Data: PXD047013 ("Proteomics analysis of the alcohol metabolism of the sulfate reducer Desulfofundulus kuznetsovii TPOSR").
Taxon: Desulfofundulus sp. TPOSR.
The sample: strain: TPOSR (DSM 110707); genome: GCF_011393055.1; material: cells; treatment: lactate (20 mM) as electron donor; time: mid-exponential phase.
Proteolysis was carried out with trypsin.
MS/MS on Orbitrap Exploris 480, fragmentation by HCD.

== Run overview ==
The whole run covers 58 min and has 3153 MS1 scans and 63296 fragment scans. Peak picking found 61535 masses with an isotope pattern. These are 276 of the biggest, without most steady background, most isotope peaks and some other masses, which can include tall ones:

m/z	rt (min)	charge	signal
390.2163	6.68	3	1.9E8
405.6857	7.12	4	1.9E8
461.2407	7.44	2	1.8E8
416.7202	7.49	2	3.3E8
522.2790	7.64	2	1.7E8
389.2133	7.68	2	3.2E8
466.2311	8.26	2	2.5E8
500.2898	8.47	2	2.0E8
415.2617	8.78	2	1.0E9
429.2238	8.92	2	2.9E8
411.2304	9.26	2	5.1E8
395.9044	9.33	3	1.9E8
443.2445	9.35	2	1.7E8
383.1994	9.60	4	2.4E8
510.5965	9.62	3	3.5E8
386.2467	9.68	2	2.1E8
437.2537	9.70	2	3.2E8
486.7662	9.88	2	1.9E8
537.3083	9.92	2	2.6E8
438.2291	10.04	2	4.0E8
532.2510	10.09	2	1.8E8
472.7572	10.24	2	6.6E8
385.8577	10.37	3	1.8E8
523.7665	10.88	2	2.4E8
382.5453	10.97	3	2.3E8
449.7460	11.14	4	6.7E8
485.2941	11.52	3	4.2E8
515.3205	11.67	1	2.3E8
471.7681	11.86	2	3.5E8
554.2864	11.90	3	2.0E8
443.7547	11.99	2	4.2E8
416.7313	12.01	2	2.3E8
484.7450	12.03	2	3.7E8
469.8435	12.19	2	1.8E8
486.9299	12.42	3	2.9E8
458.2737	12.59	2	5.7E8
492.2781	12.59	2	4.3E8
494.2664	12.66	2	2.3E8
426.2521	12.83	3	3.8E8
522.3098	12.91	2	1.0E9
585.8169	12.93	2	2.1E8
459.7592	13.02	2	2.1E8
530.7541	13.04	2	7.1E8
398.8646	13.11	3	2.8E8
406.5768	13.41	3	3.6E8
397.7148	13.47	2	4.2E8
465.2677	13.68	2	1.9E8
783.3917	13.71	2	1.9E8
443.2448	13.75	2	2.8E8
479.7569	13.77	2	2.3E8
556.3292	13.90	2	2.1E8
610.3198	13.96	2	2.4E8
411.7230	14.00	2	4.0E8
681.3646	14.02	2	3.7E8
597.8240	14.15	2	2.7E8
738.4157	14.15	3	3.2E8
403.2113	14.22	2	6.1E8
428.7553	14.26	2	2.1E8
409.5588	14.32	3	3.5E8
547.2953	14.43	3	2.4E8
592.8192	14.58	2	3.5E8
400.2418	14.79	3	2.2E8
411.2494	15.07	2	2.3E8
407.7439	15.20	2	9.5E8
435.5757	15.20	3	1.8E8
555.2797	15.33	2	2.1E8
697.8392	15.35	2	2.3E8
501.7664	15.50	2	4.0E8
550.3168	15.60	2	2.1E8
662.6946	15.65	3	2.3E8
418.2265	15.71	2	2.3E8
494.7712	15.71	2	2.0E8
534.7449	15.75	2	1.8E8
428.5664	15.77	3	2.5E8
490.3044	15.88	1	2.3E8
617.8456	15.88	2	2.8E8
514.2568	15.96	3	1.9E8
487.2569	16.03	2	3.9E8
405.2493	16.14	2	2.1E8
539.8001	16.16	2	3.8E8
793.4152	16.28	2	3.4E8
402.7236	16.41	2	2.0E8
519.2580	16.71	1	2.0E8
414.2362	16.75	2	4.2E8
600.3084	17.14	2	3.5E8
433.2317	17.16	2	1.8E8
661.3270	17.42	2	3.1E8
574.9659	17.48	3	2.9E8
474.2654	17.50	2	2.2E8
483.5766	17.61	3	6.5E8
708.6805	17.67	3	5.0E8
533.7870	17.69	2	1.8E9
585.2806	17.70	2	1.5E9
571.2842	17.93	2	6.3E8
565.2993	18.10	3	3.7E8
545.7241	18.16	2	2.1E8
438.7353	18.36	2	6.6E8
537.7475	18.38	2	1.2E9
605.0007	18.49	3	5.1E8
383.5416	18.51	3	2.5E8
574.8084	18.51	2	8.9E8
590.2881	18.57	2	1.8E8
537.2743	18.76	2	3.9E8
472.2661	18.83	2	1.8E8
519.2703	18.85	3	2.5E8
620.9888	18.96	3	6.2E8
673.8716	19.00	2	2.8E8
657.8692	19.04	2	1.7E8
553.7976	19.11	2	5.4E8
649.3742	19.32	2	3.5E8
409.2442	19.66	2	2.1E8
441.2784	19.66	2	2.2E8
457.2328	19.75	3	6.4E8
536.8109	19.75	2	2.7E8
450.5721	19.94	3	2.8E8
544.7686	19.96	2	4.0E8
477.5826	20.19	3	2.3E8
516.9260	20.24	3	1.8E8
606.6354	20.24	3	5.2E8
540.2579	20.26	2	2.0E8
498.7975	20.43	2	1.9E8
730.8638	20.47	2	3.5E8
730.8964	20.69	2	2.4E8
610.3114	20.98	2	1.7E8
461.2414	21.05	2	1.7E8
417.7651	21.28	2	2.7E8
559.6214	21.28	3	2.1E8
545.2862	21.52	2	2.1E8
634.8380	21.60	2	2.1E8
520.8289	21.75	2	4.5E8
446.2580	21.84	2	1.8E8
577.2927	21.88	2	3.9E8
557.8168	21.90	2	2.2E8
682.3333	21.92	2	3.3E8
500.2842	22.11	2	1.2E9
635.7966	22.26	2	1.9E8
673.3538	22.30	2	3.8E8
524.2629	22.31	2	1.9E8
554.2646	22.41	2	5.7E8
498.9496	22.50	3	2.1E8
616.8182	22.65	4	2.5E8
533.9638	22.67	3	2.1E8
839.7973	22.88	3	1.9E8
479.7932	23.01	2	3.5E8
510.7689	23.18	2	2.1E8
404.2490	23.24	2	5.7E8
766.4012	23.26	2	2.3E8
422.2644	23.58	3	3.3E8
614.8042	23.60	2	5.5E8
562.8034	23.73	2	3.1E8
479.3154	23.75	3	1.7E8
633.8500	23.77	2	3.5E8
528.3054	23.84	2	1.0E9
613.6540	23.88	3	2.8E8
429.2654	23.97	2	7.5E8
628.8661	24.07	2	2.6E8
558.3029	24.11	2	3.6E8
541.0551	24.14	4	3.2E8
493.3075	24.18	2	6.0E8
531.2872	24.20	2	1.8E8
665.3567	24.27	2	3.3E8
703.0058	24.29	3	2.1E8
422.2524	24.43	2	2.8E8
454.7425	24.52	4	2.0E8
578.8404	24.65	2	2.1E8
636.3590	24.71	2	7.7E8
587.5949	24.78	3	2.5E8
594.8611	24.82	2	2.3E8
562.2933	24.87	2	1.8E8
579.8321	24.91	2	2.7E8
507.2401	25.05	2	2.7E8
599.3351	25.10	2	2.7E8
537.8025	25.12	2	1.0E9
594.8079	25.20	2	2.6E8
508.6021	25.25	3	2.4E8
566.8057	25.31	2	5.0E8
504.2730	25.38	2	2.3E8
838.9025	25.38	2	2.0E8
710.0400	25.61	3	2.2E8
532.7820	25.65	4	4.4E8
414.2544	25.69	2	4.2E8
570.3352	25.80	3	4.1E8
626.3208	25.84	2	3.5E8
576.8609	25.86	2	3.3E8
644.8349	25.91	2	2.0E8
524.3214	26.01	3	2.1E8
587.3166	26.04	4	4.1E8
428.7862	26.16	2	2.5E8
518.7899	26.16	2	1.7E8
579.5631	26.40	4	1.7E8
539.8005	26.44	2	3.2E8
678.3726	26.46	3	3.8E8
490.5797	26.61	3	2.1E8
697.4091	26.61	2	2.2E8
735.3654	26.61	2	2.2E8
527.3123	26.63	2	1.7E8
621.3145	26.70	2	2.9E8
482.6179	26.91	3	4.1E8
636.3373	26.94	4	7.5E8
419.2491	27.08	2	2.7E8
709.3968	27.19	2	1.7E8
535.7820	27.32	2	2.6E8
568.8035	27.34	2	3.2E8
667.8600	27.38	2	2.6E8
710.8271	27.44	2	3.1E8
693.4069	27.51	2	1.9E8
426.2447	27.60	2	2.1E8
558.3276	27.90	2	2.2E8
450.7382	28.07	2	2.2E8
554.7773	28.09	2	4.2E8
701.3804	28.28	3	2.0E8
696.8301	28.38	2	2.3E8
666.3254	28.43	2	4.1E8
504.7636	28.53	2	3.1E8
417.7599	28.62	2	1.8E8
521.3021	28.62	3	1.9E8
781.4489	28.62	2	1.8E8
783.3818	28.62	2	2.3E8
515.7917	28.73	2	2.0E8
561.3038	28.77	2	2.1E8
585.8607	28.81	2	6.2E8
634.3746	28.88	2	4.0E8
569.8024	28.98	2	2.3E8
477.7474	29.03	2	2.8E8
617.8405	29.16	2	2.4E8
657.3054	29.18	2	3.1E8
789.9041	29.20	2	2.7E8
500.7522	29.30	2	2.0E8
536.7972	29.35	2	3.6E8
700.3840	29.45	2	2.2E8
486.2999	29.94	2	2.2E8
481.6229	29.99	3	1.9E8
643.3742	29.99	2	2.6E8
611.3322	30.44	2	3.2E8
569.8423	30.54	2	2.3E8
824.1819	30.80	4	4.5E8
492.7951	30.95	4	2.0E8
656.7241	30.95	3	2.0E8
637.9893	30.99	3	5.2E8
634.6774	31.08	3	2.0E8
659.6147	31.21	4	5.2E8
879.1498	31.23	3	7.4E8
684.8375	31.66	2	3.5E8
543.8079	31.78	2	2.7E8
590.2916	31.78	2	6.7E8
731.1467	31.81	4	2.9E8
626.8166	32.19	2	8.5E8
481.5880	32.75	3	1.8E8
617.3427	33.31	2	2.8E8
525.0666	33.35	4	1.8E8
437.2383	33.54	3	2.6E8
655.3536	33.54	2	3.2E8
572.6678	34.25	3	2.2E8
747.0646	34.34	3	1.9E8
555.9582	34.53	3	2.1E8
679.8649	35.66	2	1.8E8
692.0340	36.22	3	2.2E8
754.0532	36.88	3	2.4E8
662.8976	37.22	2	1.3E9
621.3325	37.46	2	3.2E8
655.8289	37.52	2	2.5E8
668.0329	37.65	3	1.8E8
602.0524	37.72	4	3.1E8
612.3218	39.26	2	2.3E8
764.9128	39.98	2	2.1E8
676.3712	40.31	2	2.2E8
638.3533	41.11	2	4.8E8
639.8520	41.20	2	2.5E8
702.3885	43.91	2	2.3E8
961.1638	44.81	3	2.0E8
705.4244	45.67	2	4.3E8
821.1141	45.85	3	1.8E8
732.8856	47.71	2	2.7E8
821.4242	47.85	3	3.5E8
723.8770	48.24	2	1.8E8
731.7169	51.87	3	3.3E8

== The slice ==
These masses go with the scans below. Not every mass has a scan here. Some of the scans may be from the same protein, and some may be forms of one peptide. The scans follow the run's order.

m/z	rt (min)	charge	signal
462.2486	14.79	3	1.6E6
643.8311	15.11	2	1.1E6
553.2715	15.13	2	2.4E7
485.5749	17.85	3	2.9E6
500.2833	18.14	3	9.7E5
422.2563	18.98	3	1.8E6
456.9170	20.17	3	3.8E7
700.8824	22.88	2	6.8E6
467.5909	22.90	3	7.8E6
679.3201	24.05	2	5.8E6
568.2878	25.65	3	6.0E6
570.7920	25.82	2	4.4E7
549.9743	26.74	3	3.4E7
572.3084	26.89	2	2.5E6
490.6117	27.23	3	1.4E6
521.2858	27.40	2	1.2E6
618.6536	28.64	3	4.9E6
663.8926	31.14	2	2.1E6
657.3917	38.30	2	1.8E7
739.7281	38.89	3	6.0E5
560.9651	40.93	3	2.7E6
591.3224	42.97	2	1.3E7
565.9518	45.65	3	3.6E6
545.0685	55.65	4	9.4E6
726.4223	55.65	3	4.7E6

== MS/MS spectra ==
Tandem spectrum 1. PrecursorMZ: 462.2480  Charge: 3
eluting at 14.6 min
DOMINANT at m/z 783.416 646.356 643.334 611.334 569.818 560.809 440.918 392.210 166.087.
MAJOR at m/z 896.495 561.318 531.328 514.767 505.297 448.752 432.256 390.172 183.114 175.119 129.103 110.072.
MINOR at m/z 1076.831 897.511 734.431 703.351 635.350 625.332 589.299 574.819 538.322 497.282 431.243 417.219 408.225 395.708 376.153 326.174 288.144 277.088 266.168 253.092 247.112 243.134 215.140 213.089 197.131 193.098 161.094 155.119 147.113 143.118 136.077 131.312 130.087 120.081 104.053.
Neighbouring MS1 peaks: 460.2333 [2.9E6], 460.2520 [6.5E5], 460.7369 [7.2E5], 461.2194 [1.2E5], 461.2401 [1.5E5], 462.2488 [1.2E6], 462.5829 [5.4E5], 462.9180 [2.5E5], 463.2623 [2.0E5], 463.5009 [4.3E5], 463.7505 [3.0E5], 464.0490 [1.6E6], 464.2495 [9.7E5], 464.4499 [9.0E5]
Sequence: VM(ox)ELLHDVKER (0.99)
From: Ribosome-binding factor A (rbfA, A0A1M6B4Y1, Desulfofundulus thermosubterraneus)
Labelled peaks: 643.334 = y10^2 | 611.334 = y10-CH4SO^2 | 646.356 = y5 | 569.818 = y9^2 | 392.210 = y6^2 | 783.416 = y6 | 560.809 = y9-H2O^2 | 440.918 = precursor-CH4SO^3 | 531.328 = y4 | 896.495 = y7 | 110.072 = imm H | 505.297 = y8^2 | 175.119 = y1 | 448.752 = y7^2 | 432.256 = y3 | 183.114 = b2-CH4SO | 390.172 = internal M(ox)EL | 247.112 = b2 | 277.088 = internal M(ox)E | 266.168 = y4^2 | 376.153 = b3 | 215.140 = internal EL-CO | 253.092 = internal HD | 538.322 = b5-CH4SO | 243.134 = internal EL | 104.053 = imm M

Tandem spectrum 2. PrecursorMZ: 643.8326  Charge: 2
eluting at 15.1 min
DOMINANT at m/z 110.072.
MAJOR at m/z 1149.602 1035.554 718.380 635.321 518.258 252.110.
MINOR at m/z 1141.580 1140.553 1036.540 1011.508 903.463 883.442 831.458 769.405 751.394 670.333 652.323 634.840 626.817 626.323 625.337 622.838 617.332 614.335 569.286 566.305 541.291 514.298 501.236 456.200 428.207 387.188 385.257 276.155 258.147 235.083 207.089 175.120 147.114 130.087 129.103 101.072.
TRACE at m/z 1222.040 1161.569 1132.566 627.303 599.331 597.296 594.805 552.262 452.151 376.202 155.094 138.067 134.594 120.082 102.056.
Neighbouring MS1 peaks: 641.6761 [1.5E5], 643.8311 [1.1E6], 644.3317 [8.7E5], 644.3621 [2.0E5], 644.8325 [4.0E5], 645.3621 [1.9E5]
Sequence: HNGFITVNQEK (0.99)
From: Cysteine--tRNA ligase (cysS, A0A1M6G3N2, Desulfofundulus thermosubterraneus)
Labelled peaks: 110.072 = imm H | 252.110 = b2 | 635.321 = precursor-NH3^2 | 1149.602 = y10 | 1035.554 = y9 | 518.258 = y4 | 718.380 = y6 | 129.103 = y1-H2O | 147.114 = y1 | 831.458 = y7 | 456.200 = b4 | 769.405 = b7 | 617.332 = y5 | 569.286 = b5 | 883.442 = b8 | 130.087 = y1-NH3 | 670.333 = b6 | 276.155 = y2 | 387.188 = y3-NH3 | 1140.553 = b10 | 258.147 = y2-H2O | 235.083 = b2-NH3 | 101.072 = imm Q | 1011.508 = b9 | 652.323 = b6-H2O | 428.207 = a4 | 566.305 = y10-H2O^2 | 751.394 = b7-H2O | 541.291 = a5 | 501.236 = y4-NH3 | 1132.566 = y10-NH3 | 102.056 = imm E | 376.202 = b7-H2O^2 | 552.262 = b5-NH3 | 120.082 = imm F

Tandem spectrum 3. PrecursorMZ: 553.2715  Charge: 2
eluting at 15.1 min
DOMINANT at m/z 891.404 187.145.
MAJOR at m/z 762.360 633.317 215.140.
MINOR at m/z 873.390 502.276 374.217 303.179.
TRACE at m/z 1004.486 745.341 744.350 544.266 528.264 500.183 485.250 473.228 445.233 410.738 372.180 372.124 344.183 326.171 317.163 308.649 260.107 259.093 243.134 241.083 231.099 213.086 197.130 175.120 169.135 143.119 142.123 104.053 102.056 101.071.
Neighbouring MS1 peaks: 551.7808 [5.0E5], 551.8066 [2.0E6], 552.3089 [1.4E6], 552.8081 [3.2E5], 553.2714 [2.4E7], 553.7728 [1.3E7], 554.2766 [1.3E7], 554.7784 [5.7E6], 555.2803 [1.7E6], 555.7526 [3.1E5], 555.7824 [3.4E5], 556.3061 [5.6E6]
Sequence: TLEEMQAGAR (0.99)
From: Cysteine--tRNA ligase (cysS, A0A1M6G3N2, Desulfofundulus thermosubterraneus)
Labelled peaks: 891.404 = y8 | 187.145 = a2 | 762.360 = y7 | 215.140 = b2 | 633.317 = y6 | 502.276 = y5 | 374.217 = y4 | 873.390 = y8-H2O | 303.179 = y3 | 344.183 = b3 | 259.093 = internal EE | 101.071 = imm Q | 485.250 = y5-NH3 | 175.120 = y1 | 243.134 = internal LE | 473.228 = b4 | 1004.486 = y9 | 744.350 = y7-H2O | 104.053 = imm M | 260.107 = internal MQ | 102.056 = imm E | 317.163 = y6^2 | 231.099 = internal EE-CO | 372.180 = internal LEE | 241.083 = internal EE-H2O | 326.171 = b3-H2O | 197.130 = b2-H2O | 308.649 = y6-NH3^2 | 544.266 = precursor-H2O^2 | 445.233 = a4

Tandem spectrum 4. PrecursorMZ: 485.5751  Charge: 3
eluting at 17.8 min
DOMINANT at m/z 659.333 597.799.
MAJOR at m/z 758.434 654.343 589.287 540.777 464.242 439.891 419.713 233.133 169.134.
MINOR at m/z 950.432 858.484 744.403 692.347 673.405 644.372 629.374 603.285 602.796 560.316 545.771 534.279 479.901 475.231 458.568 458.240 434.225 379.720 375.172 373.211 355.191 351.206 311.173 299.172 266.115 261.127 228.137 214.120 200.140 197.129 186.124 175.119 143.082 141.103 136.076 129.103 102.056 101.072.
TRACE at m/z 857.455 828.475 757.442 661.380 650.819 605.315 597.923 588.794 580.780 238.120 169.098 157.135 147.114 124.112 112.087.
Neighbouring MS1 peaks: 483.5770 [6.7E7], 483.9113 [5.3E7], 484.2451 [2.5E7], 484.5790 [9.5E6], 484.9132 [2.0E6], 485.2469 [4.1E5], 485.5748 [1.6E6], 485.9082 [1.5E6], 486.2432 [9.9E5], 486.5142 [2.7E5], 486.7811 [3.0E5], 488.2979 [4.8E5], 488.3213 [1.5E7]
Sequence: M(ox)LNIEESAGYRR (0.99)
From: DUF4351 domain-containing protein (SAMN02745219_02153, A0A1M6HZT2, Desulfofundulus thermosubterraneus)
Labelled peaks: 597.799 = y10^2 | 233.133 = a2 | 540.777 = y9^2 | 464.242 = precursor-CH4SO^3 | 654.343 = y11^2 | 419.713 = y7^2 | 589.287 = y10-NH3^2 | 475.231 = y8-H2O^2 | 175.119 = y1 | 355.191 = y6^2 | 261.127 = b2 | 200.140 = internal LN-CO | 136.076 = imm Y | 479.901 = precursor-NH3^3 | 692.347 = y6-NH3 | 228.137 = internal LN | 950.432 = y8-NH3 | 534.279 = y4-NH3 | 311.173 = b3-CH4SO | 375.172 = b3 | 197.129 = b2-CH4SO | 102.056 = imm E | 112.087 = imm R-NH3 | 588.794 = y10-H2O^2 | 605.315 = y5-NH3
Likely co-fragmented peptide: IGQLANSIR (2+), giving 299.172 = b3 | 560.316 = y5 | 673.405 = y6 | 858.484 = y8

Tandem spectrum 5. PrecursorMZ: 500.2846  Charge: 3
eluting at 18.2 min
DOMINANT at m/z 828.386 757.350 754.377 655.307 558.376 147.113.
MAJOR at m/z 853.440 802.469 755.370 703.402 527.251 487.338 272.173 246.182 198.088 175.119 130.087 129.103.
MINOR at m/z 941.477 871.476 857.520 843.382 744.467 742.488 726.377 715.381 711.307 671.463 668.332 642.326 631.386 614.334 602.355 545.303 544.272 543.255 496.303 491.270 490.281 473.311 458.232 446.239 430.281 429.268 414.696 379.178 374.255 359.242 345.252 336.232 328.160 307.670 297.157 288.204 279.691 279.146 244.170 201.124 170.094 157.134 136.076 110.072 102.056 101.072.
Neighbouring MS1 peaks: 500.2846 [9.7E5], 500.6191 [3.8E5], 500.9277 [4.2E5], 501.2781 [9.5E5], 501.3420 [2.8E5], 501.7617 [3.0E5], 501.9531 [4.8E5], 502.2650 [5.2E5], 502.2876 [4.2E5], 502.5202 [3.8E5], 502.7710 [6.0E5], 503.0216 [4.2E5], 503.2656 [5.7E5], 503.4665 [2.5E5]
Sequence: AREEGVDALALARK (0.99)
From: Cysteine--tRNA ligase (cysS, A0A1M6G3N2, Desulfofundulus thermosubterraneus)
Labelled peaks: 558.376 = y5 | 757.350 = b7 | 147.113 = y1 | 828.386 = b8 | 129.103 = y1-H2O | 487.338 = y4 | 130.087 = y1-NH3 | 671.463 = y6 | 374.255 = y3 | 543.255 = b5 | 642.326 = b6 | 414.696 = b8^2 | 170.094 = b3-H2O^2 | 379.178 = b7^2 | 336.232 = y6^2 | 941.477 = b9 | 102.056 = imm E | 279.691 = y5^2 | 742.488 = y7 | 244.170 = y4^2 | 857.520 = y8 | 429.268 = y8^2

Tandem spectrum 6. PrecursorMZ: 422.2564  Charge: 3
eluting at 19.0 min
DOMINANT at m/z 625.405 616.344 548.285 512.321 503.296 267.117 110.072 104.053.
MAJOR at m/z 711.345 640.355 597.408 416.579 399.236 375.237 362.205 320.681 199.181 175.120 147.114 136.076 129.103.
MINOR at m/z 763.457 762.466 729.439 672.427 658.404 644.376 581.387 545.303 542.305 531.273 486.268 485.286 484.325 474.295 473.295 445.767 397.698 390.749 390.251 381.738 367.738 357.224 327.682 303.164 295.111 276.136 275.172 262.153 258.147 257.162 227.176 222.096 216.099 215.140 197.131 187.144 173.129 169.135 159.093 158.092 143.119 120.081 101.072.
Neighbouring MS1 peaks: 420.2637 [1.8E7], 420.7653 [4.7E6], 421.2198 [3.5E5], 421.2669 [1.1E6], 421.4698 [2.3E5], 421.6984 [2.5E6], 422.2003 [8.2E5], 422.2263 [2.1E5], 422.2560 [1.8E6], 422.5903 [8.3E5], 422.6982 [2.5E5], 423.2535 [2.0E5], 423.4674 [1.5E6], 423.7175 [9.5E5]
Sequence: RLEIIHQLSR (0.99)
From: histidine kinase (SAMN02745219_01165, A0A1M6EAU4, Desulfofundulus thermosubterraneus)
Labelled peaks: 110.072 = imm H | 503.296 = y4 | 625.405 = b5 | 512.321 = b4 | 640.355 = y5 | 320.681 = y5^2 | 375.237 = y3 | 416.579 = precursor-NH3^3 | 597.408 = a5 | 399.236 = b3 | 199.181 = internal II-CO | 175.120 = y1 | 762.466 = b6 | 101.072 = imm Q | 381.738 = b6^2 | 484.325 = a4 | 227.176 = internal II | 485.286 = y4-H2O | 445.767 = b7^2 | 262.153 = y2 | 486.268 = y4-NH3 | 357.224 = y3-H2O | 158.092 = y1-NH3

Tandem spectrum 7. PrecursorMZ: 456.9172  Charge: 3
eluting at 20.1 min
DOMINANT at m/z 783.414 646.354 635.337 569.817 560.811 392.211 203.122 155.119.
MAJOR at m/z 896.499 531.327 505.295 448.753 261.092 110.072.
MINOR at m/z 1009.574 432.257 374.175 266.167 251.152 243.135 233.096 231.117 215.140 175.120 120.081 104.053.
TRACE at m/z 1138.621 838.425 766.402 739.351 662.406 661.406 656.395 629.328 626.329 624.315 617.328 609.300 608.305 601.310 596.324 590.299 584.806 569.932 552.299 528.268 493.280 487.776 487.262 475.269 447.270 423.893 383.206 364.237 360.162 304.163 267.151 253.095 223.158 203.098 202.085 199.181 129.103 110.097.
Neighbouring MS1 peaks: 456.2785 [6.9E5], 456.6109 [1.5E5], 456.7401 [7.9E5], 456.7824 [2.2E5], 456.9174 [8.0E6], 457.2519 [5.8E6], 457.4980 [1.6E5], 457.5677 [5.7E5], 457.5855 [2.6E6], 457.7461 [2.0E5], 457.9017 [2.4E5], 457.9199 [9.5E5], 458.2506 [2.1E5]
Against scan 1, this peptide measures about 15.99 Da lighter. The peaks in common include scan 1's y4^2, y5, y6, y6^2, y7, y7^2, y8^2 and y9^2. Shifted by that mass, divided by the ion's charge: scan 1's b2 to 231.117, b3 to 360.162, y10^2 to 635.337.
Sequence: VMELLHDVKER (0.99)
From: Ribosome-binding factor A (rbfA, A0A1M6B4Y1, Desulfofundulus thermosubterraneus)
Labelled peaks: 635.337 = y10^2 | 569.817 = y9^2 | 203.122 = a2 | 392.211 = y6^2 | 783.414 = y6 | 646.354 = y5 | 560.811 = y9-H2O^2 | 448.753 = y7^2 | 505.295 = y8^2 | 261.092 = internal ME | 896.499 = y7 | 531.327 = y4 | 110.072 = imm H | 374.175 = internal MEL | 175.120 = y1 | 231.117 = b2 | 215.140 = internal EL-CO | 432.257 = y3 | 104.053 = imm M | 243.135 = internal EL | 1009.574 = y8 | 233.096 = internal ME-CO | 251.152 = internal LH | 266.167 = y4^2 | 304.163 = y2 | 253.095 = internal HD | 626.329 = y10-H2O^2 | 493.280 = internal ELLH | 360.162 = b3 | 383.206 = y6-H2O^2 | 223.158 = internal LH-CO | 1138.621 = y9 | 629.328 = y5-NH3 | 487.262 = internal MELL | 423.893 = y10^3 | 364.237 = internal LLH

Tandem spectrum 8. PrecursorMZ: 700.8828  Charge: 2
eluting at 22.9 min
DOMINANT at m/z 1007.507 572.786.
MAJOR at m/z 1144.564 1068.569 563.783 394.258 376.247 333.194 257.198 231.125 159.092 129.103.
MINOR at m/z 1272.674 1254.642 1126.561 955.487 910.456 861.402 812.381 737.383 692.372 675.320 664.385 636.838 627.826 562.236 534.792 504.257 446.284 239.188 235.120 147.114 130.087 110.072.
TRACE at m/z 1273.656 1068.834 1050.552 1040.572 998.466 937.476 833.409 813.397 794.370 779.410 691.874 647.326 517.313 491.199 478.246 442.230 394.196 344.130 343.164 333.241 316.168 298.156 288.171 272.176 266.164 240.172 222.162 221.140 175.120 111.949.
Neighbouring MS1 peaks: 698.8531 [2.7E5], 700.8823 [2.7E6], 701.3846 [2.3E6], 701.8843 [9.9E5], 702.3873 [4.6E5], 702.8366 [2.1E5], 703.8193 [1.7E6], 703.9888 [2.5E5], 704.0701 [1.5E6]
Sequence: KKHPMDFALWK (0.99)
From: Cysteine--tRNA ligase (cysS, A0A1M6G3N2, Desulfofundulus thermosubterraneus)
Labelled peaks: 1007.507 = y8 | 572.786 = y9^2 | 129.103 = y1-H2O | 1068.569 = b9 | 333.194 = y2 | 257.198 = b2 | 394.258 = b3 | 376.247 = b3-H2O | 1144.564 = y9 | 159.092 = imm W | 563.783 = y9-H2O^2 | 110.072 = imm H | 147.114 = y1 | 675.320 = internal PMDFAL | 1254.642 = b10 | 664.385 = y5 | 504.257 = y8^2 | 534.792 = b9^2 | 130.087 = y1-NH3 | 627.826 = b10^2 | 955.487 = b8 | 910.456 = y7 | 1126.561 = y9-H2O | 636.838 = y10^2 | 562.236 = internal PMDFA | 737.383 = b6 | 692.372 = precursor-NH3^2 | 446.284 = y3 | 239.188 = b2-H2O | 235.120 = internal HP | 1272.674 = y10 | 316.168 = y2-NH3 | 478.246 = b8^2 | 1040.572 = a9 | 937.476 = b8-H2O | 1050.552 = b9-H2O | 344.130 = internal PMD | 266.164 = internal KH | 779.410 = y6 | 517.313 = y4 | 240.172 = b2-NH3 | 491.199 = internal PMDF | 691.874 = precursor-H2O^2

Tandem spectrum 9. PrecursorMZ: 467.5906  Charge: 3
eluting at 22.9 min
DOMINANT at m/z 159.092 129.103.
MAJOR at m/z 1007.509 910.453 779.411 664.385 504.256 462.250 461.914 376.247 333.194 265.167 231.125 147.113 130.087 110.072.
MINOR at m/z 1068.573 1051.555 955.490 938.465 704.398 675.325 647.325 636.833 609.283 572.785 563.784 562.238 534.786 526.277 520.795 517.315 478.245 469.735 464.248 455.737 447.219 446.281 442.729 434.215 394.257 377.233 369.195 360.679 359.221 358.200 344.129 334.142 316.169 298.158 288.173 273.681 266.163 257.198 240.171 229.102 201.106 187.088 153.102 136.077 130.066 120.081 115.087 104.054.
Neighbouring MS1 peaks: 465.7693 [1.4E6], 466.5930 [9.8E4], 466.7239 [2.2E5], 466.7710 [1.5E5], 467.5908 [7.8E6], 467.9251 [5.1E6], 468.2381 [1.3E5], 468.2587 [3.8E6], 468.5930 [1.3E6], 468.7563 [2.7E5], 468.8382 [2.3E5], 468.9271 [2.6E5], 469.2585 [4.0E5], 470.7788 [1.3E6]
The same neutral mass as scan 8, at another charge and at about the same time. Recurring here: scan 8's y4, y5, y6, y7, y8, y8^2, y9^2 and y10^2.
Sequence: KKHPMDFALWK (0.99)
From: Cysteine--tRNA ligase (cysS, A0A1M6G3N2, Desulfofundulus thermosubterraneus)
Labelled peaks: 159.092 = imm W | 129.103 = b2^2 | 333.194 = y2 | 147.113 = y1 | 504.256 = y8^2 | 779.411 = y6 | 130.087 = y1-NH3 | 462.250 = precursor-NH3^3 isotope | 461.914 = precursor-NH3^3 | 110.072 = imm H | 910.453 = y7 | 1007.509 = y8 | 376.247 = b3-H2O | 664.385 = y5 | 120.081 = imm F | 517.315 = y4 | 201.106 = internal PM-CO | 394.257 = b3 | 334.142 = internal DFA | 344.129 = internal PMD | 446.281 = y3 | 478.245 = b8^2 | 469.735 = b8-NH3^2 | 240.171 = b2-NH3 | 257.198 = b2 | 360.679 = b6-NH3^2 | 562.238 = internal PMDFA | 955.490 = b8 | 675.325 = internal PMDFAL | 938.465 = b8-NH3 | 534.786 = b9^2 | 447.219 = y7-NH3^2 | 1068.573 = b9 | 572.785 = y9^2 | 1051.555 = b9-NH3 | 266.163 = internal KH | 229.102 = internal PM | 563.784 = y9-H2O^2 | 442.729 = b7^2 | 526.277 = b9-NH3^2 | 369.195 = b6^2 | 316.169 = y2-NH3 | 377.233 = b3-NH3 | 434.215 = b7-NH3^2 | 636.833 = y10^2 | 104.054 = imm M

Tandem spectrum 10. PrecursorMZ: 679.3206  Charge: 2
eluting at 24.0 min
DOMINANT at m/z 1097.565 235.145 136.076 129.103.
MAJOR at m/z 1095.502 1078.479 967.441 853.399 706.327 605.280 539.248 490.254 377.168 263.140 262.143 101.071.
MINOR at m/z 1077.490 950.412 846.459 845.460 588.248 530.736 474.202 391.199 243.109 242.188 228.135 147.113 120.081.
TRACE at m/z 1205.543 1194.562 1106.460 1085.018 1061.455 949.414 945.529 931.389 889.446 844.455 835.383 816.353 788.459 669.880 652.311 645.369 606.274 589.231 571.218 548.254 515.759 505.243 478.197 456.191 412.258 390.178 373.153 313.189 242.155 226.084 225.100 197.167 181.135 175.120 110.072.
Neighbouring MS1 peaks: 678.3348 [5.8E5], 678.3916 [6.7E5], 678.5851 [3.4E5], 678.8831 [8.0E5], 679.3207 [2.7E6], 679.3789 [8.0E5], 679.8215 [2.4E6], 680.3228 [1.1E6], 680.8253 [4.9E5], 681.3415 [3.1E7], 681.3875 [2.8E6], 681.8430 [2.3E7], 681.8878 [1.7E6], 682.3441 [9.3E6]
Sequence: YVQNFTDIDDK (0.99)
From: Cysteine--tRNA ligase (cysS, A0A1M6G3N2, Desulfofundulus thermosubterraneus)
Labelled peaks: 235.145 = a2 | 136.076 = imm Y | 129.103 = y1-H2O | 967.441 = y8 | 706.327 = y6 | 1095.502 = y9 | 853.399 = y7 | 101.071 = imm Q | 263.140 = b2 | 262.143 = y2 | 539.248 = y9-H2O^2 | 605.280 = y5 | 490.254 = y4 | 377.168 = y3 | 391.199 = b3 | 120.081 = imm F | 1077.490 = y9-H2O | 147.113 = y1 | 243.109 = internal QN | 950.412 = y8-NH3 | 588.248 = y5-NH3 | 228.135 = internal VQ | 1194.562 = y10 | 548.254 = y9^2 | 478.197 = internal NFTD | 652.311 = b5 | 835.383 = y7-H2O | 505.243 = b4 | 390.178 = internal QNF

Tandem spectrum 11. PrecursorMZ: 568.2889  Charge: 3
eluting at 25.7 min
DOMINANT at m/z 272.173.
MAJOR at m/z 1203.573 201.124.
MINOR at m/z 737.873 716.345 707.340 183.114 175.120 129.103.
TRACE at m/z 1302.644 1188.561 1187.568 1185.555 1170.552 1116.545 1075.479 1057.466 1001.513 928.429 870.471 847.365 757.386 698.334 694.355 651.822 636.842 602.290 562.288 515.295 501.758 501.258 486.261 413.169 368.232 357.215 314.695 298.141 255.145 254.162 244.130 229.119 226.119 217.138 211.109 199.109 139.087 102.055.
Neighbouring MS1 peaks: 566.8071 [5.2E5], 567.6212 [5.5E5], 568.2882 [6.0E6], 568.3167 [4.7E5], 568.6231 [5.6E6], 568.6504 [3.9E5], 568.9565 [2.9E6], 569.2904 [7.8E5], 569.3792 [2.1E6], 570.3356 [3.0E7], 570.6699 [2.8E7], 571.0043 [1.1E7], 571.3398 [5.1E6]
Sequence: EVSDMLRDELKDPR (0.99)
From: Ribosome-binding factor A (rbfA, A0A1M6B4Y1, Desulfofundulus thermosubterraneus)
Labelled peaks: 272.173 = y2 | 201.124 = a2 | 707.340 = b12-H2O^2 | 737.873 = y12^2 | 175.120 = y1 | 716.345 = b12^2 | 1057.466 = b9-H2O | 1170.552 = b10-H2O | 229.119 = b2 | 211.109 = b2-H2O | 102.055 = a1 | 413.169 = b4-H2O | 1188.561 = b10 | 255.145 = y2-NH3 | 928.429 = b8-H2O | 1075.479 = b9 | 254.162 = y2-H2O | 636.842 = y10^2 | 357.215 = internal LKD | 298.141 = b3-H2O | 562.288 = precursor-H2O^3 | 244.130 = internal KD | 515.295 = y4 | 314.695 = y5^2 | 694.355 = y11^2 | 486.261 = internal DELK

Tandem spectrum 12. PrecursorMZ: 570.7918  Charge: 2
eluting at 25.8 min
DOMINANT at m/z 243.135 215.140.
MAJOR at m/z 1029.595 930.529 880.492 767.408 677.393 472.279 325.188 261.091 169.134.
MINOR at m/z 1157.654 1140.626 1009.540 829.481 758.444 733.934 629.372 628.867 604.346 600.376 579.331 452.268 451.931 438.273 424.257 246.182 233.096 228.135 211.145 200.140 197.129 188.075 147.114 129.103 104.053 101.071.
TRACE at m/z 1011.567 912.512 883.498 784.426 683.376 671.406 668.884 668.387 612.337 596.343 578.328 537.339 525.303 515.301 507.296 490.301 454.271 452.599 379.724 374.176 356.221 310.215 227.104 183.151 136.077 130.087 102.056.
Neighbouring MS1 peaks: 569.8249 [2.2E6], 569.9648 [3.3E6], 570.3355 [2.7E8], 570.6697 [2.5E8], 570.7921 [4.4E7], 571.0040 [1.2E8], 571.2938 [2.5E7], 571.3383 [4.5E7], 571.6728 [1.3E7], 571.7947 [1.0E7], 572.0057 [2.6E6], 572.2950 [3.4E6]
Sequence: MEIYNTLTR (0.99)
From: Cysteine--tRNA ligase (cysS, A0A1M6G3N2, Desulfofundulus thermosubterraneus)
Labelled peaks: 767.408 = y6 | 880.492 = y7 | 261.091 = b2 | 604.346 = y5 | 233.096 = a2 | 104.053 = imm M | 1009.540 = y8 | 374.176 = b3 | 490.301 = y4 | 102.056 = imm E | 136.077 = imm Y

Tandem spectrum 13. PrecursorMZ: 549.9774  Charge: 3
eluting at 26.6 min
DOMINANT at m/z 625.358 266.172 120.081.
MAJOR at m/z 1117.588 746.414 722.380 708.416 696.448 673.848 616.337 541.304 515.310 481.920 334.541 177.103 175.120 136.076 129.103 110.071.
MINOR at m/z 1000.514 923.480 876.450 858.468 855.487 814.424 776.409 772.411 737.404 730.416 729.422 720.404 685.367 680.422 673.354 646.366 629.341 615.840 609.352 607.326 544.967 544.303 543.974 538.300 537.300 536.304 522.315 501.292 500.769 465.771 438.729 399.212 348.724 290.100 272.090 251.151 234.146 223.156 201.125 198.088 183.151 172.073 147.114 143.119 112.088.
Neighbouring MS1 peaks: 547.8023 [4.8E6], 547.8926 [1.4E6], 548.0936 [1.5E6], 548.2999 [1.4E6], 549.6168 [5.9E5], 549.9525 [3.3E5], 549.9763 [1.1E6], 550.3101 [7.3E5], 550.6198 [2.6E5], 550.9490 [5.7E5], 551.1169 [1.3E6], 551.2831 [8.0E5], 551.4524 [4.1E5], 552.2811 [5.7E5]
Sequence: GNARPLVFFDTVRR (0.99)
From: Cysteine--tRNA ligase (cysS, A0A1M6G3N2, Desulfofundulus thermosubterraneus)
Labelled peaks: 120.081 = imm F | 266.172 = y4^2 | 625.358 = y10^2 | 175.120 = y1 | 708.416 = b7 | 1117.588 = b10 | 855.487 = b8 | 544.303 = precursor-NH3^3 | 737.404 = b13^2 | 609.352 = b6 | 629.341 = y5-NH3 | 112.088 = imm R-NH3 | 543.974 = precursor-H2O^3 | 730.416 = y12-NH3^2 | 776.409 = y6-NH3 | 399.212 = b4 | 923.480 = y7-NH3 | 172.073 = b2 | 646.366 = y5 | 680.422 = a7

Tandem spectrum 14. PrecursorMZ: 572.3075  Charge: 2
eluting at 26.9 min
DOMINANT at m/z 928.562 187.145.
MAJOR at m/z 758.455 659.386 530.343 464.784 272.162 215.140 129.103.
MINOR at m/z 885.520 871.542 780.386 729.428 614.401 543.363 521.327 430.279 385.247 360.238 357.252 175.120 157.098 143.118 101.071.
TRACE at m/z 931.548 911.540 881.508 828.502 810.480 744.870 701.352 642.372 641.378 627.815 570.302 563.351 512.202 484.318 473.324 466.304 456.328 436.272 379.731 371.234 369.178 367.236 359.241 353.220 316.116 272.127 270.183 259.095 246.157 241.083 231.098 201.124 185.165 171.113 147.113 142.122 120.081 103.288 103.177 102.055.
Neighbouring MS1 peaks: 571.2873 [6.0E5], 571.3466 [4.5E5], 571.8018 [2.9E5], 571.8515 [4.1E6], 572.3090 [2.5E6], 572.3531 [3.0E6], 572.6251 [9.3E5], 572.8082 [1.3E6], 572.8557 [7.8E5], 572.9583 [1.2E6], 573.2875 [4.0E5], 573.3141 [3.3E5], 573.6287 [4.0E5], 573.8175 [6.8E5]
Sequence: EEGVDALALAR (0.90)
From: Cysteine--tRNA ligase (cysS, A0A1M6G3N2, Desulfofundulus thermosubterraneus)
Labelled peaks: 729.428 = y7 | 885.520 = y9 | 175.120 = y1 | 614.401 = y6 | 430.279 = y4 | 543.363 = y5 | 231.098 = a2 | 241.083 = b2-H2O | 359.241 = y3 | 102.055 = a1 | 512.202 = b5-H2O | 259.095 = b2 | 316.116 = b3 | 828.502 = y8 | 246.157 = y2 | 810.480 = y8-H2O

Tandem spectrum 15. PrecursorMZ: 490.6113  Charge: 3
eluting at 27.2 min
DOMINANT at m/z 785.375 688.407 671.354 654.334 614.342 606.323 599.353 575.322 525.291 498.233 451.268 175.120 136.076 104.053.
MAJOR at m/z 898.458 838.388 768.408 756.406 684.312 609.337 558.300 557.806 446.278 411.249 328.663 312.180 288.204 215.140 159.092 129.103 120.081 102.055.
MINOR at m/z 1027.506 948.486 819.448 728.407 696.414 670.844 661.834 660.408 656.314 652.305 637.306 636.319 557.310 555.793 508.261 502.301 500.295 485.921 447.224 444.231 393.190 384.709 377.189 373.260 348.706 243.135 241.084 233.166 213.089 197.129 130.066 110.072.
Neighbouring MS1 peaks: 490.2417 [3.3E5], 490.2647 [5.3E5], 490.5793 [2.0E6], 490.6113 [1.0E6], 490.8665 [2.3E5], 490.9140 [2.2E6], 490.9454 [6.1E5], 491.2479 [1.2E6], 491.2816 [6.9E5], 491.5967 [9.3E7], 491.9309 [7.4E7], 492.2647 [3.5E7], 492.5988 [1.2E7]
Sequence: EILDK(fo)FPPEVVR (0.60)
From: Cysteine--tRNA ligase (cysS, A0A1M6G3N2, Desulfofundulus thermosubterraneus), if the peptide is right
Labelled peaks: 614.342 = y10^2 | 599.353 = y5 | 175.120 = y1 | 102.055 = a1 | 120.081 = imm F | 215.140 = a2 | 557.806 = y9^2 | 696.414 = y6 | 502.301 = y4 | 348.706 = y6^2 | 243.135 = b2 | 373.260 = y3

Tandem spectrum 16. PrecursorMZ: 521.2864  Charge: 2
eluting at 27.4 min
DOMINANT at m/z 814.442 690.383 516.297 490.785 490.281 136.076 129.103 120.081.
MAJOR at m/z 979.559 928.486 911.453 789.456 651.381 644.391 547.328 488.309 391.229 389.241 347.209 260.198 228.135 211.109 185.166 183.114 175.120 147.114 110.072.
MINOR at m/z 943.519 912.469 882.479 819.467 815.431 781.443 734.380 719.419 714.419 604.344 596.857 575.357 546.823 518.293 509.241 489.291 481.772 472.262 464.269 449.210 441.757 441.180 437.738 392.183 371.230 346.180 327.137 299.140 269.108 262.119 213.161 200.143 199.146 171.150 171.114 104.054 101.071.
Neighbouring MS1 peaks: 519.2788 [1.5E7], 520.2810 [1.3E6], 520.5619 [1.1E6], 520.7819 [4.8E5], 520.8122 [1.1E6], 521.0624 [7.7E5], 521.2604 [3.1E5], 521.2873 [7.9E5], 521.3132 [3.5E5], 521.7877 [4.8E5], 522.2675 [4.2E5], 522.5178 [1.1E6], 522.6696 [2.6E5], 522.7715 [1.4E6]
Sequence: LNYYVELK (0.99)
From: histidine kinase (SAMN02745219_01165, A0A1M6EAU4, Desulfofundulus thermosubterraneus)
Labelled peaks: 129.103 = y1-H2O | 814.442 = y6 | 136.076 = imm Y | 228.135 = b2 | 928.486 = y7 | 651.381 = y5 | 260.198 = y2 | 147.114 = y1 | 488.309 = y4 | 211.109 = b2-NH3 | 911.453 = y7-NH3 | 389.241 = y3 | 371.230 = y3-H2O | 392.183 = internal YVE | 200.143 = a2 | 441.180 = internal NYY
Likely co-fragmented peptide: KIYGLDVVVIPTHKPMIR (4+), giving 175.120 = y1 | 516.297 = y4 | 575.357 = b5 | 644.391 = y5 | 690.383 = b6 | 789.456 = b7 | 979.559 = y8

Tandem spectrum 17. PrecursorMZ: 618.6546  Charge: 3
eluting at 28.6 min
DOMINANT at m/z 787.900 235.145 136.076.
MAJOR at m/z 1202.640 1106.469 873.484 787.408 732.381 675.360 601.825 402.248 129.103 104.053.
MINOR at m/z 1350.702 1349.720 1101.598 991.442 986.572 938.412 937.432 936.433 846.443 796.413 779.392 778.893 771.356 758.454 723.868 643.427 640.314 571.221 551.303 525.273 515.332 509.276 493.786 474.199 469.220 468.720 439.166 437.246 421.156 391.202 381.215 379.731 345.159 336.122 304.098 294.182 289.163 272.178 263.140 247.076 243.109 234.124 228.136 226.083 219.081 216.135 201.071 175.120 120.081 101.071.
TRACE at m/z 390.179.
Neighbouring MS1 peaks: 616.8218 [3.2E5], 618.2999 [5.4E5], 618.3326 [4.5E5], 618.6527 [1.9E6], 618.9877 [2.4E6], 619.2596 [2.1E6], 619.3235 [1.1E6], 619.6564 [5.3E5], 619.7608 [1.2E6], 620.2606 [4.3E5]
Relative to scan 10, the neutral mass is about 496.32 Da heavier. Shared peaks include that scan's b2 and b3. Moved by the same mass: that scan's y1 to 643.427 (y5 here), y2 to 758.454 (y6 here), y3 to 873.484 (y7 here), y4 to 986.572 (y8 here), y5 to 1101.598 (y9 here).
Sequence: YVQNFTDIDDKIINR (0.99)
From: Cysteine--tRNA ligase (cysS, A0A1M6G3N2, Desulfofundulus thermosubterraneus)
Labelled peaks: 136.076 = imm Y | 235.145 = a2 | 787.900 = y13-NH3^2 | 601.825 = y10^2 | 873.484 = y7 | 732.381 = y12^2 | 675.360 = y11^2 | 1202.640 = y10 | 787.408 = y13-H2O^2 | 402.248 = y3 | 101.071 = imm Q | 515.332 = y4 | 120.081 = imm F | 1101.598 = y9 | 643.427 = y5 | 263.140 = b2 | 493.786 = y8^2 | 758.454 = y6 | 796.413 = y13^2 | 551.303 = y9^2 | 175.120 = y1 | 986.572 = y8 | 289.163 = y2 | 243.109 = internal QN | 1349.720 = y11 | 379.731 = y6^2 | 723.868 = y12-NH3^2 | 391.202 = b3 | 437.246 = y7^2 | 228.136 = internal VQ | 390.179 = internal QNF

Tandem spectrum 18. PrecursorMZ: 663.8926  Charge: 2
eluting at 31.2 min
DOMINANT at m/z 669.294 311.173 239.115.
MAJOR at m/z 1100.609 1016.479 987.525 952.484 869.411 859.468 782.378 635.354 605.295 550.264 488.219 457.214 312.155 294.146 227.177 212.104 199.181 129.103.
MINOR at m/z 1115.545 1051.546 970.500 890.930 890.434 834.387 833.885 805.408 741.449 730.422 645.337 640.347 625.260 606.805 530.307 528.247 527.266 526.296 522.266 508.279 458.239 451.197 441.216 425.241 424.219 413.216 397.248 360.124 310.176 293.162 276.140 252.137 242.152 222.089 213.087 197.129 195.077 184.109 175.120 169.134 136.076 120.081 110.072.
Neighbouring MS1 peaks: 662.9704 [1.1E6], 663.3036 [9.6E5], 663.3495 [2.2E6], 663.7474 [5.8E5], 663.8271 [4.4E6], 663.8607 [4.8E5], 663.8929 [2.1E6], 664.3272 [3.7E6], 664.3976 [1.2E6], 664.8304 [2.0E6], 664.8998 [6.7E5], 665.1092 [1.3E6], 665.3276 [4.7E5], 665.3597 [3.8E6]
Sequence: LLIQESLNQLR (0.45); else LIIQESLNQLR (0.45)
From: Trk family potassium uptake protein (GFC01_11135, A0A6N7IRP8, Desulfofundulus thermobenzoicus)
Labelled peaks under the best match: 859.468 = y7 | 987.525 = y8 | 1100.609 = y9 | 199.181 = a2 | 227.177 = b2 | 730.422 = y6 | 175.120 = y1 | 970.500 = y8-NH3 | 530.307 = y4
Likely co-fragmented peptide: NPVFSLPDM(ox)KY (2+), giving 212.104 = b2 | 310.176 = y2 | 311.173 = b3 | 457.214 = y3 | 458.239 = b4 | 669.294 = y5 | 782.378 = y6 | 869.411 = y7 | 1016.479 = y8 | 1115.545 = y9

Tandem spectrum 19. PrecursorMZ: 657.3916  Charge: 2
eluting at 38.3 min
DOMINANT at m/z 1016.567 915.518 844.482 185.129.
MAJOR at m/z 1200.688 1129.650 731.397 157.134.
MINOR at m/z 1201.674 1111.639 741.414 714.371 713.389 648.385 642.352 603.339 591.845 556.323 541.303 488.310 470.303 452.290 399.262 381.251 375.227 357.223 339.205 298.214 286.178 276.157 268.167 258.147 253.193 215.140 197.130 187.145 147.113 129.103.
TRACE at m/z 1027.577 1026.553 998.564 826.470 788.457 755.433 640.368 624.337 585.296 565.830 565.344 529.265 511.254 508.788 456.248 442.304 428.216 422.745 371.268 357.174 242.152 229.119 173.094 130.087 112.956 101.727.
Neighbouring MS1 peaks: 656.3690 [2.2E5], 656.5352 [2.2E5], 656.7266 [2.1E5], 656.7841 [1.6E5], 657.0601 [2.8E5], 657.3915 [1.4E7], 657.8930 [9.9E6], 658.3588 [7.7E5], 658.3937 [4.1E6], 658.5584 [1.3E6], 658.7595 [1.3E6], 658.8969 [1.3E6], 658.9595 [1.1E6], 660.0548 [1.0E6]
Sequence: IALTAIQDLVEK (0.99)
From: Uncharacterized conserved protein YloU, alkaline shock protein (Asp23) family (SAMN02745219_01778, A0A1M6GLQ6, Desulfofundulus thermosubterraneus)
Labelled peaks: 1016.567 = y9 | 185.129 = b2 | 915.518 = y8 | 844.482 = y7 | 157.134 = a2 | 1129.650 = y10 | 731.397 = y6 | 1200.688 = y11 | 298.214 = b3 | 603.339 = y5 | 268.167 = internal ALT-H2O | 215.140 = internal LT | 488.310 = y4 | 286.178 = internal ALT | 556.323 = y10-H2O^2 | 187.145 = internal LT-CO | 375.227 = y3 | 470.303 = b5 | 276.157 = y2 | 714.371 = y6-NH3 | 399.262 = b4 | 147.113 = y1 | 381.251 = b4-H2O | 452.290 = b5-H2O | 591.845 = y11-H2O^2 | 713.389 = y6-H2O | 197.130 = internal LT-H2O | 648.385 = precursor-H2O^2 | 258.147 = y2-H2O | 129.103 = y1-H2O | 1111.639 = y10-H2O | 428.216 = internal AIQD | 422.745 = y7^2 | 173.094 = internal TA | 998.564 = y9-H2O | 229.119 = internal DL | 371.268 = a4 | 826.470 = b8 | 456.248 = internal QDLV | 508.788 = y9^2 | 442.304 = a5 | 130.087 = y1-NH3 | 242.152 = internal IQ

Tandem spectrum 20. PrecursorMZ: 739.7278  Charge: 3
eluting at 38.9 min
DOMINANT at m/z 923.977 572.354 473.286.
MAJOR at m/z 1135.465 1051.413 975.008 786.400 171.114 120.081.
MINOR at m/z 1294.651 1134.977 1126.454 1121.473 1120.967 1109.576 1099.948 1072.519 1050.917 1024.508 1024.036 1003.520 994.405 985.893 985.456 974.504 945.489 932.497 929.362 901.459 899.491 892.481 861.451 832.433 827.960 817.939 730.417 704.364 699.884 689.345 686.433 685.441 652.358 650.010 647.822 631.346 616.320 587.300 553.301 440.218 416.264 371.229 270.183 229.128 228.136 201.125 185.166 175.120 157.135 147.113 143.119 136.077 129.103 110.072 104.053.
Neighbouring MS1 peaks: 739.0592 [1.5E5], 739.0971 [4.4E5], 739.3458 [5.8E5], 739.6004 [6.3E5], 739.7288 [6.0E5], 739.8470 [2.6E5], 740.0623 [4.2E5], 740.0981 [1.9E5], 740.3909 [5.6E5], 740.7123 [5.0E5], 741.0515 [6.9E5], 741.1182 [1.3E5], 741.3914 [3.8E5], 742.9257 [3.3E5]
Sequence: no reliable match

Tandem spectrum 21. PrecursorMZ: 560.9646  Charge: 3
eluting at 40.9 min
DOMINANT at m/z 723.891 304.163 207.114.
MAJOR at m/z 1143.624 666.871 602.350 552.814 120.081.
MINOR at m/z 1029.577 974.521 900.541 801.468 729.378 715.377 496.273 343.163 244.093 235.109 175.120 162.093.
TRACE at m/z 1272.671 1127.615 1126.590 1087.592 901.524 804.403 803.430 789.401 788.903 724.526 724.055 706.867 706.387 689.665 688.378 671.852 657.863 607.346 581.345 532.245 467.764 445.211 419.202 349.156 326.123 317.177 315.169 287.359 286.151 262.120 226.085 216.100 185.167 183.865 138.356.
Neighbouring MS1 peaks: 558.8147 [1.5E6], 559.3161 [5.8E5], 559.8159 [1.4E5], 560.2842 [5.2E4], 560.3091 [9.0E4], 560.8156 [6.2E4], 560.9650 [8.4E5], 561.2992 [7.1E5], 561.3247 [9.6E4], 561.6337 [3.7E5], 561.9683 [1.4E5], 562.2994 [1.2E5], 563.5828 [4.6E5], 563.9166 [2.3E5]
Sequence: SFNEVLGLFRVDER (0.99)
From: Cysteine--tRNA ligase (cysS, A0A1M6G3N2, Desulfofundulus thermosubterraneus)
Labelled peaks: 207.114 = a2 | 723.891 = y12^2 | 304.163 = y2 | 552.814 = y9^2 | 602.350 = y10^2 | 666.871 = y11^2 | 120.081 = imm F | 496.273 = y8^2 | 715.377 = y12-NH3^2 | 235.109 = b2 | 244.093 = internal NE | 175.120 = y1 | 974.521 = y8-NH3 | 343.163 = internal NEV | 216.100 = internal NE-CO | 349.156 = b3 | 467.764 = y7^2 | 804.403 = y6-NH3 | 1087.592 = y9-NH3 | 657.863 = y11-H2O^2 | 286.151 = y2-H2O | 262.120 = internal FN | 226.085 = internal NE-H2O

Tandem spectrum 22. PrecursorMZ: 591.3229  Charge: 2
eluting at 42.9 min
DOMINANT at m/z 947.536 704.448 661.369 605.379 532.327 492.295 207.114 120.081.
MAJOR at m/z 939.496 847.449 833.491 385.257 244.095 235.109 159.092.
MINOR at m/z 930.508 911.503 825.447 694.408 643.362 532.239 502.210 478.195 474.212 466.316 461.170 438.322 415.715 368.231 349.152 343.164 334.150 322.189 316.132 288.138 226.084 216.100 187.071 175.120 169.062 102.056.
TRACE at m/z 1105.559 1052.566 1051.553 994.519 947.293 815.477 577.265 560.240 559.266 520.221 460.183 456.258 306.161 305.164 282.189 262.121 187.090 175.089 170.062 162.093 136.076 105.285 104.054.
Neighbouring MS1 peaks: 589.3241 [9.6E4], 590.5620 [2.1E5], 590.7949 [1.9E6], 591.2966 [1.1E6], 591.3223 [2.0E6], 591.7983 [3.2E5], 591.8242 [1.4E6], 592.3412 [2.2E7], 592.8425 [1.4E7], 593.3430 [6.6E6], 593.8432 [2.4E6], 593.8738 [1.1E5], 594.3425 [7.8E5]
Against scan 21, this peptide measures about 499.24 Da lighter. The peaks in common include scan 21's b2, b3 and y1.
Sequence: SFNEVLGLFR (0.99)
From: Cysteine--tRNA ligase (cysS, A0A1M6G3N2, Desulfofundulus thermosubterraneus)
Labelled peaks: 207.114 = a2 | 605.379 = y5 | 947.536 = y8 | 120.081 = imm F | 492.295 = y4 | 704.448 = y6 | 833.491 = y7 | 235.109 = b2 | 244.095 = internal NE | 175.120 = y1 | 478.195 = b4 | 930.508 = y8-NH3 | 343.164 = internal NEV | 322.189 = y2 | 349.152 = b3 | 102.056 = imm E | 216.100 = internal NE-CO | 226.084 = internal NE-H2O | 461.170 = b4-NH3 | 305.164 = y2-NH3 | 262.121 = internal FN | 815.477 = y7-H2O | 577.265 = b5 | 460.183 = b4-H2O | 560.240 = b5-NH3

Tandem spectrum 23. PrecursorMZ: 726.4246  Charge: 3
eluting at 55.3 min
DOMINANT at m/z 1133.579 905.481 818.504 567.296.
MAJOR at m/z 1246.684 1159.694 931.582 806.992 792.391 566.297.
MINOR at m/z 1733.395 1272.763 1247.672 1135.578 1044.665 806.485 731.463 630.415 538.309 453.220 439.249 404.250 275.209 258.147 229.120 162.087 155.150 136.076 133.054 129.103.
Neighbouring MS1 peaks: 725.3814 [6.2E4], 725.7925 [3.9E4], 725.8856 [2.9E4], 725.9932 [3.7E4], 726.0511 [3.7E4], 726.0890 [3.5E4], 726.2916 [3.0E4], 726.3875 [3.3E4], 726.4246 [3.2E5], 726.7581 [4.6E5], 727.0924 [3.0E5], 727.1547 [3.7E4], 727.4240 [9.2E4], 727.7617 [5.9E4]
Sequence: VSEHLPEIIDLISTLIEKK (0.99)
From: Cysteine--tRNA ligase (cysS, A0A1M6G3N2, Desulfofundulus thermosubterraneus)
Labelled peaks: 818.504 = y7 | 567.296 = b10^2 | 905.481 = b8 | 1133.579 = b10 | 792.391 = b7 | 931.582 = y8 | 566.297 = b5 | 1159.694 = y10 | 1246.684 = b11 | 806.992 = y14^2 isotope | 275.209 = y2 | 229.120 = internal ID | 806.485 = y14^2 | 404.250 = y3 | 129.103 = y1-H2O | 1272.763 = y11 | 1044.665 = y9 | 731.463 = y6 | 630.415 = y5 | 258.147 = internal EK

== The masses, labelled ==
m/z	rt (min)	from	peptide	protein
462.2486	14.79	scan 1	VM(ox)ELLHDVKER	rbfA
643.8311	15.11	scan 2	HNGFITVNQEK	cysS
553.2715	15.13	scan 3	TLEEMQAGAR	cysS
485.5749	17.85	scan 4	M(ox)LNIEESAGYRR	DUF4351 domain-containing protein (A0A1M6HZT2)
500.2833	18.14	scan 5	AREEGVDALALARK	cysS
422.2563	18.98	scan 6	RLEIIHQLSR	histidine kinase (A0A1M6EAU4)
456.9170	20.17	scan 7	VMELLHDVKER	rbfA
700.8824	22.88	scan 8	KKHPMDFALWK	cysS
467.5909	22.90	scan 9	KKHPMDFALWK	cysS
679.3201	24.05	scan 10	YVQNFTDIDDK	cysS
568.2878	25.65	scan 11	EVSDMLRDELKDPR	rbfA
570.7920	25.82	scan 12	MEIYNTLTR	cysS
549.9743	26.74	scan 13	GNARPLVFFDTVRR	cysS
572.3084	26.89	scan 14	EEGVDALALAR	cysS
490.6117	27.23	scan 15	EILDK(fo)FPPEVVR (uncertain)	cysS, if the peptide is right
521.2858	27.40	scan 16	LNYYVELK	histidine kinase (A0A1M6EAU4)
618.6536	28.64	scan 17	YVQNFTDIDDKIINR	cysS
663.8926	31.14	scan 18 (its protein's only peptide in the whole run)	LLIQESLNQLR (I or L uncertain)	Trk family potassium uptake protein (A0A6N7IRP8) (rests on one peptide)
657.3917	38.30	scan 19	IALTAIQDLVEK	Uncharacterized conserved protein YloU, alkaline shock protein (Asp23) family (A0A1M6GLQ6)
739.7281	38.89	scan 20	unknown	-
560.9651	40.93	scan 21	SFNEVLGLFRVDER	cysS
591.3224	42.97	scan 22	SFNEVLGLFR	cysS
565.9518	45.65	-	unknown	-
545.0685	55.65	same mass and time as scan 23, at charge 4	VSEHLPEIIDLISTLIEKK	cysS
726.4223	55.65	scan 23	VSEHLPEIIDLISTLIEKK	cysS

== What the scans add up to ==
- Scans 1, 7 and 11: 2 peptides of Ribosome-binding factor A (rbfA, A0A1M6B4Y1, Desulfofundulus thermosubterraneus). These scans cover residues 15-28 and 103-113 of its 119 residues.
- Scans 2, 3, 5, 8, 9, 10, 12, 13, 14, 17, 21, 22 and 23: 12 peptides of Cysteine--tRNA ligase (cysS, A0A1M6G3N2, Desulfofundulus thermosubterraneus). These scans cover residues 1-9, 38-51, 62-90, 113-131, 157-166, 173-183, 254-264 and 403-416 of its 483 residues. Scan 15 may belong here too.
- Scans 6 and 16: 2 peptides of histidine kinase (SAMN02745219_01165, A0A1M6EAU4, Desulfofundulus thermosubterraneus). These scans cover residues 20-27 and 39-48 of its 452 residues.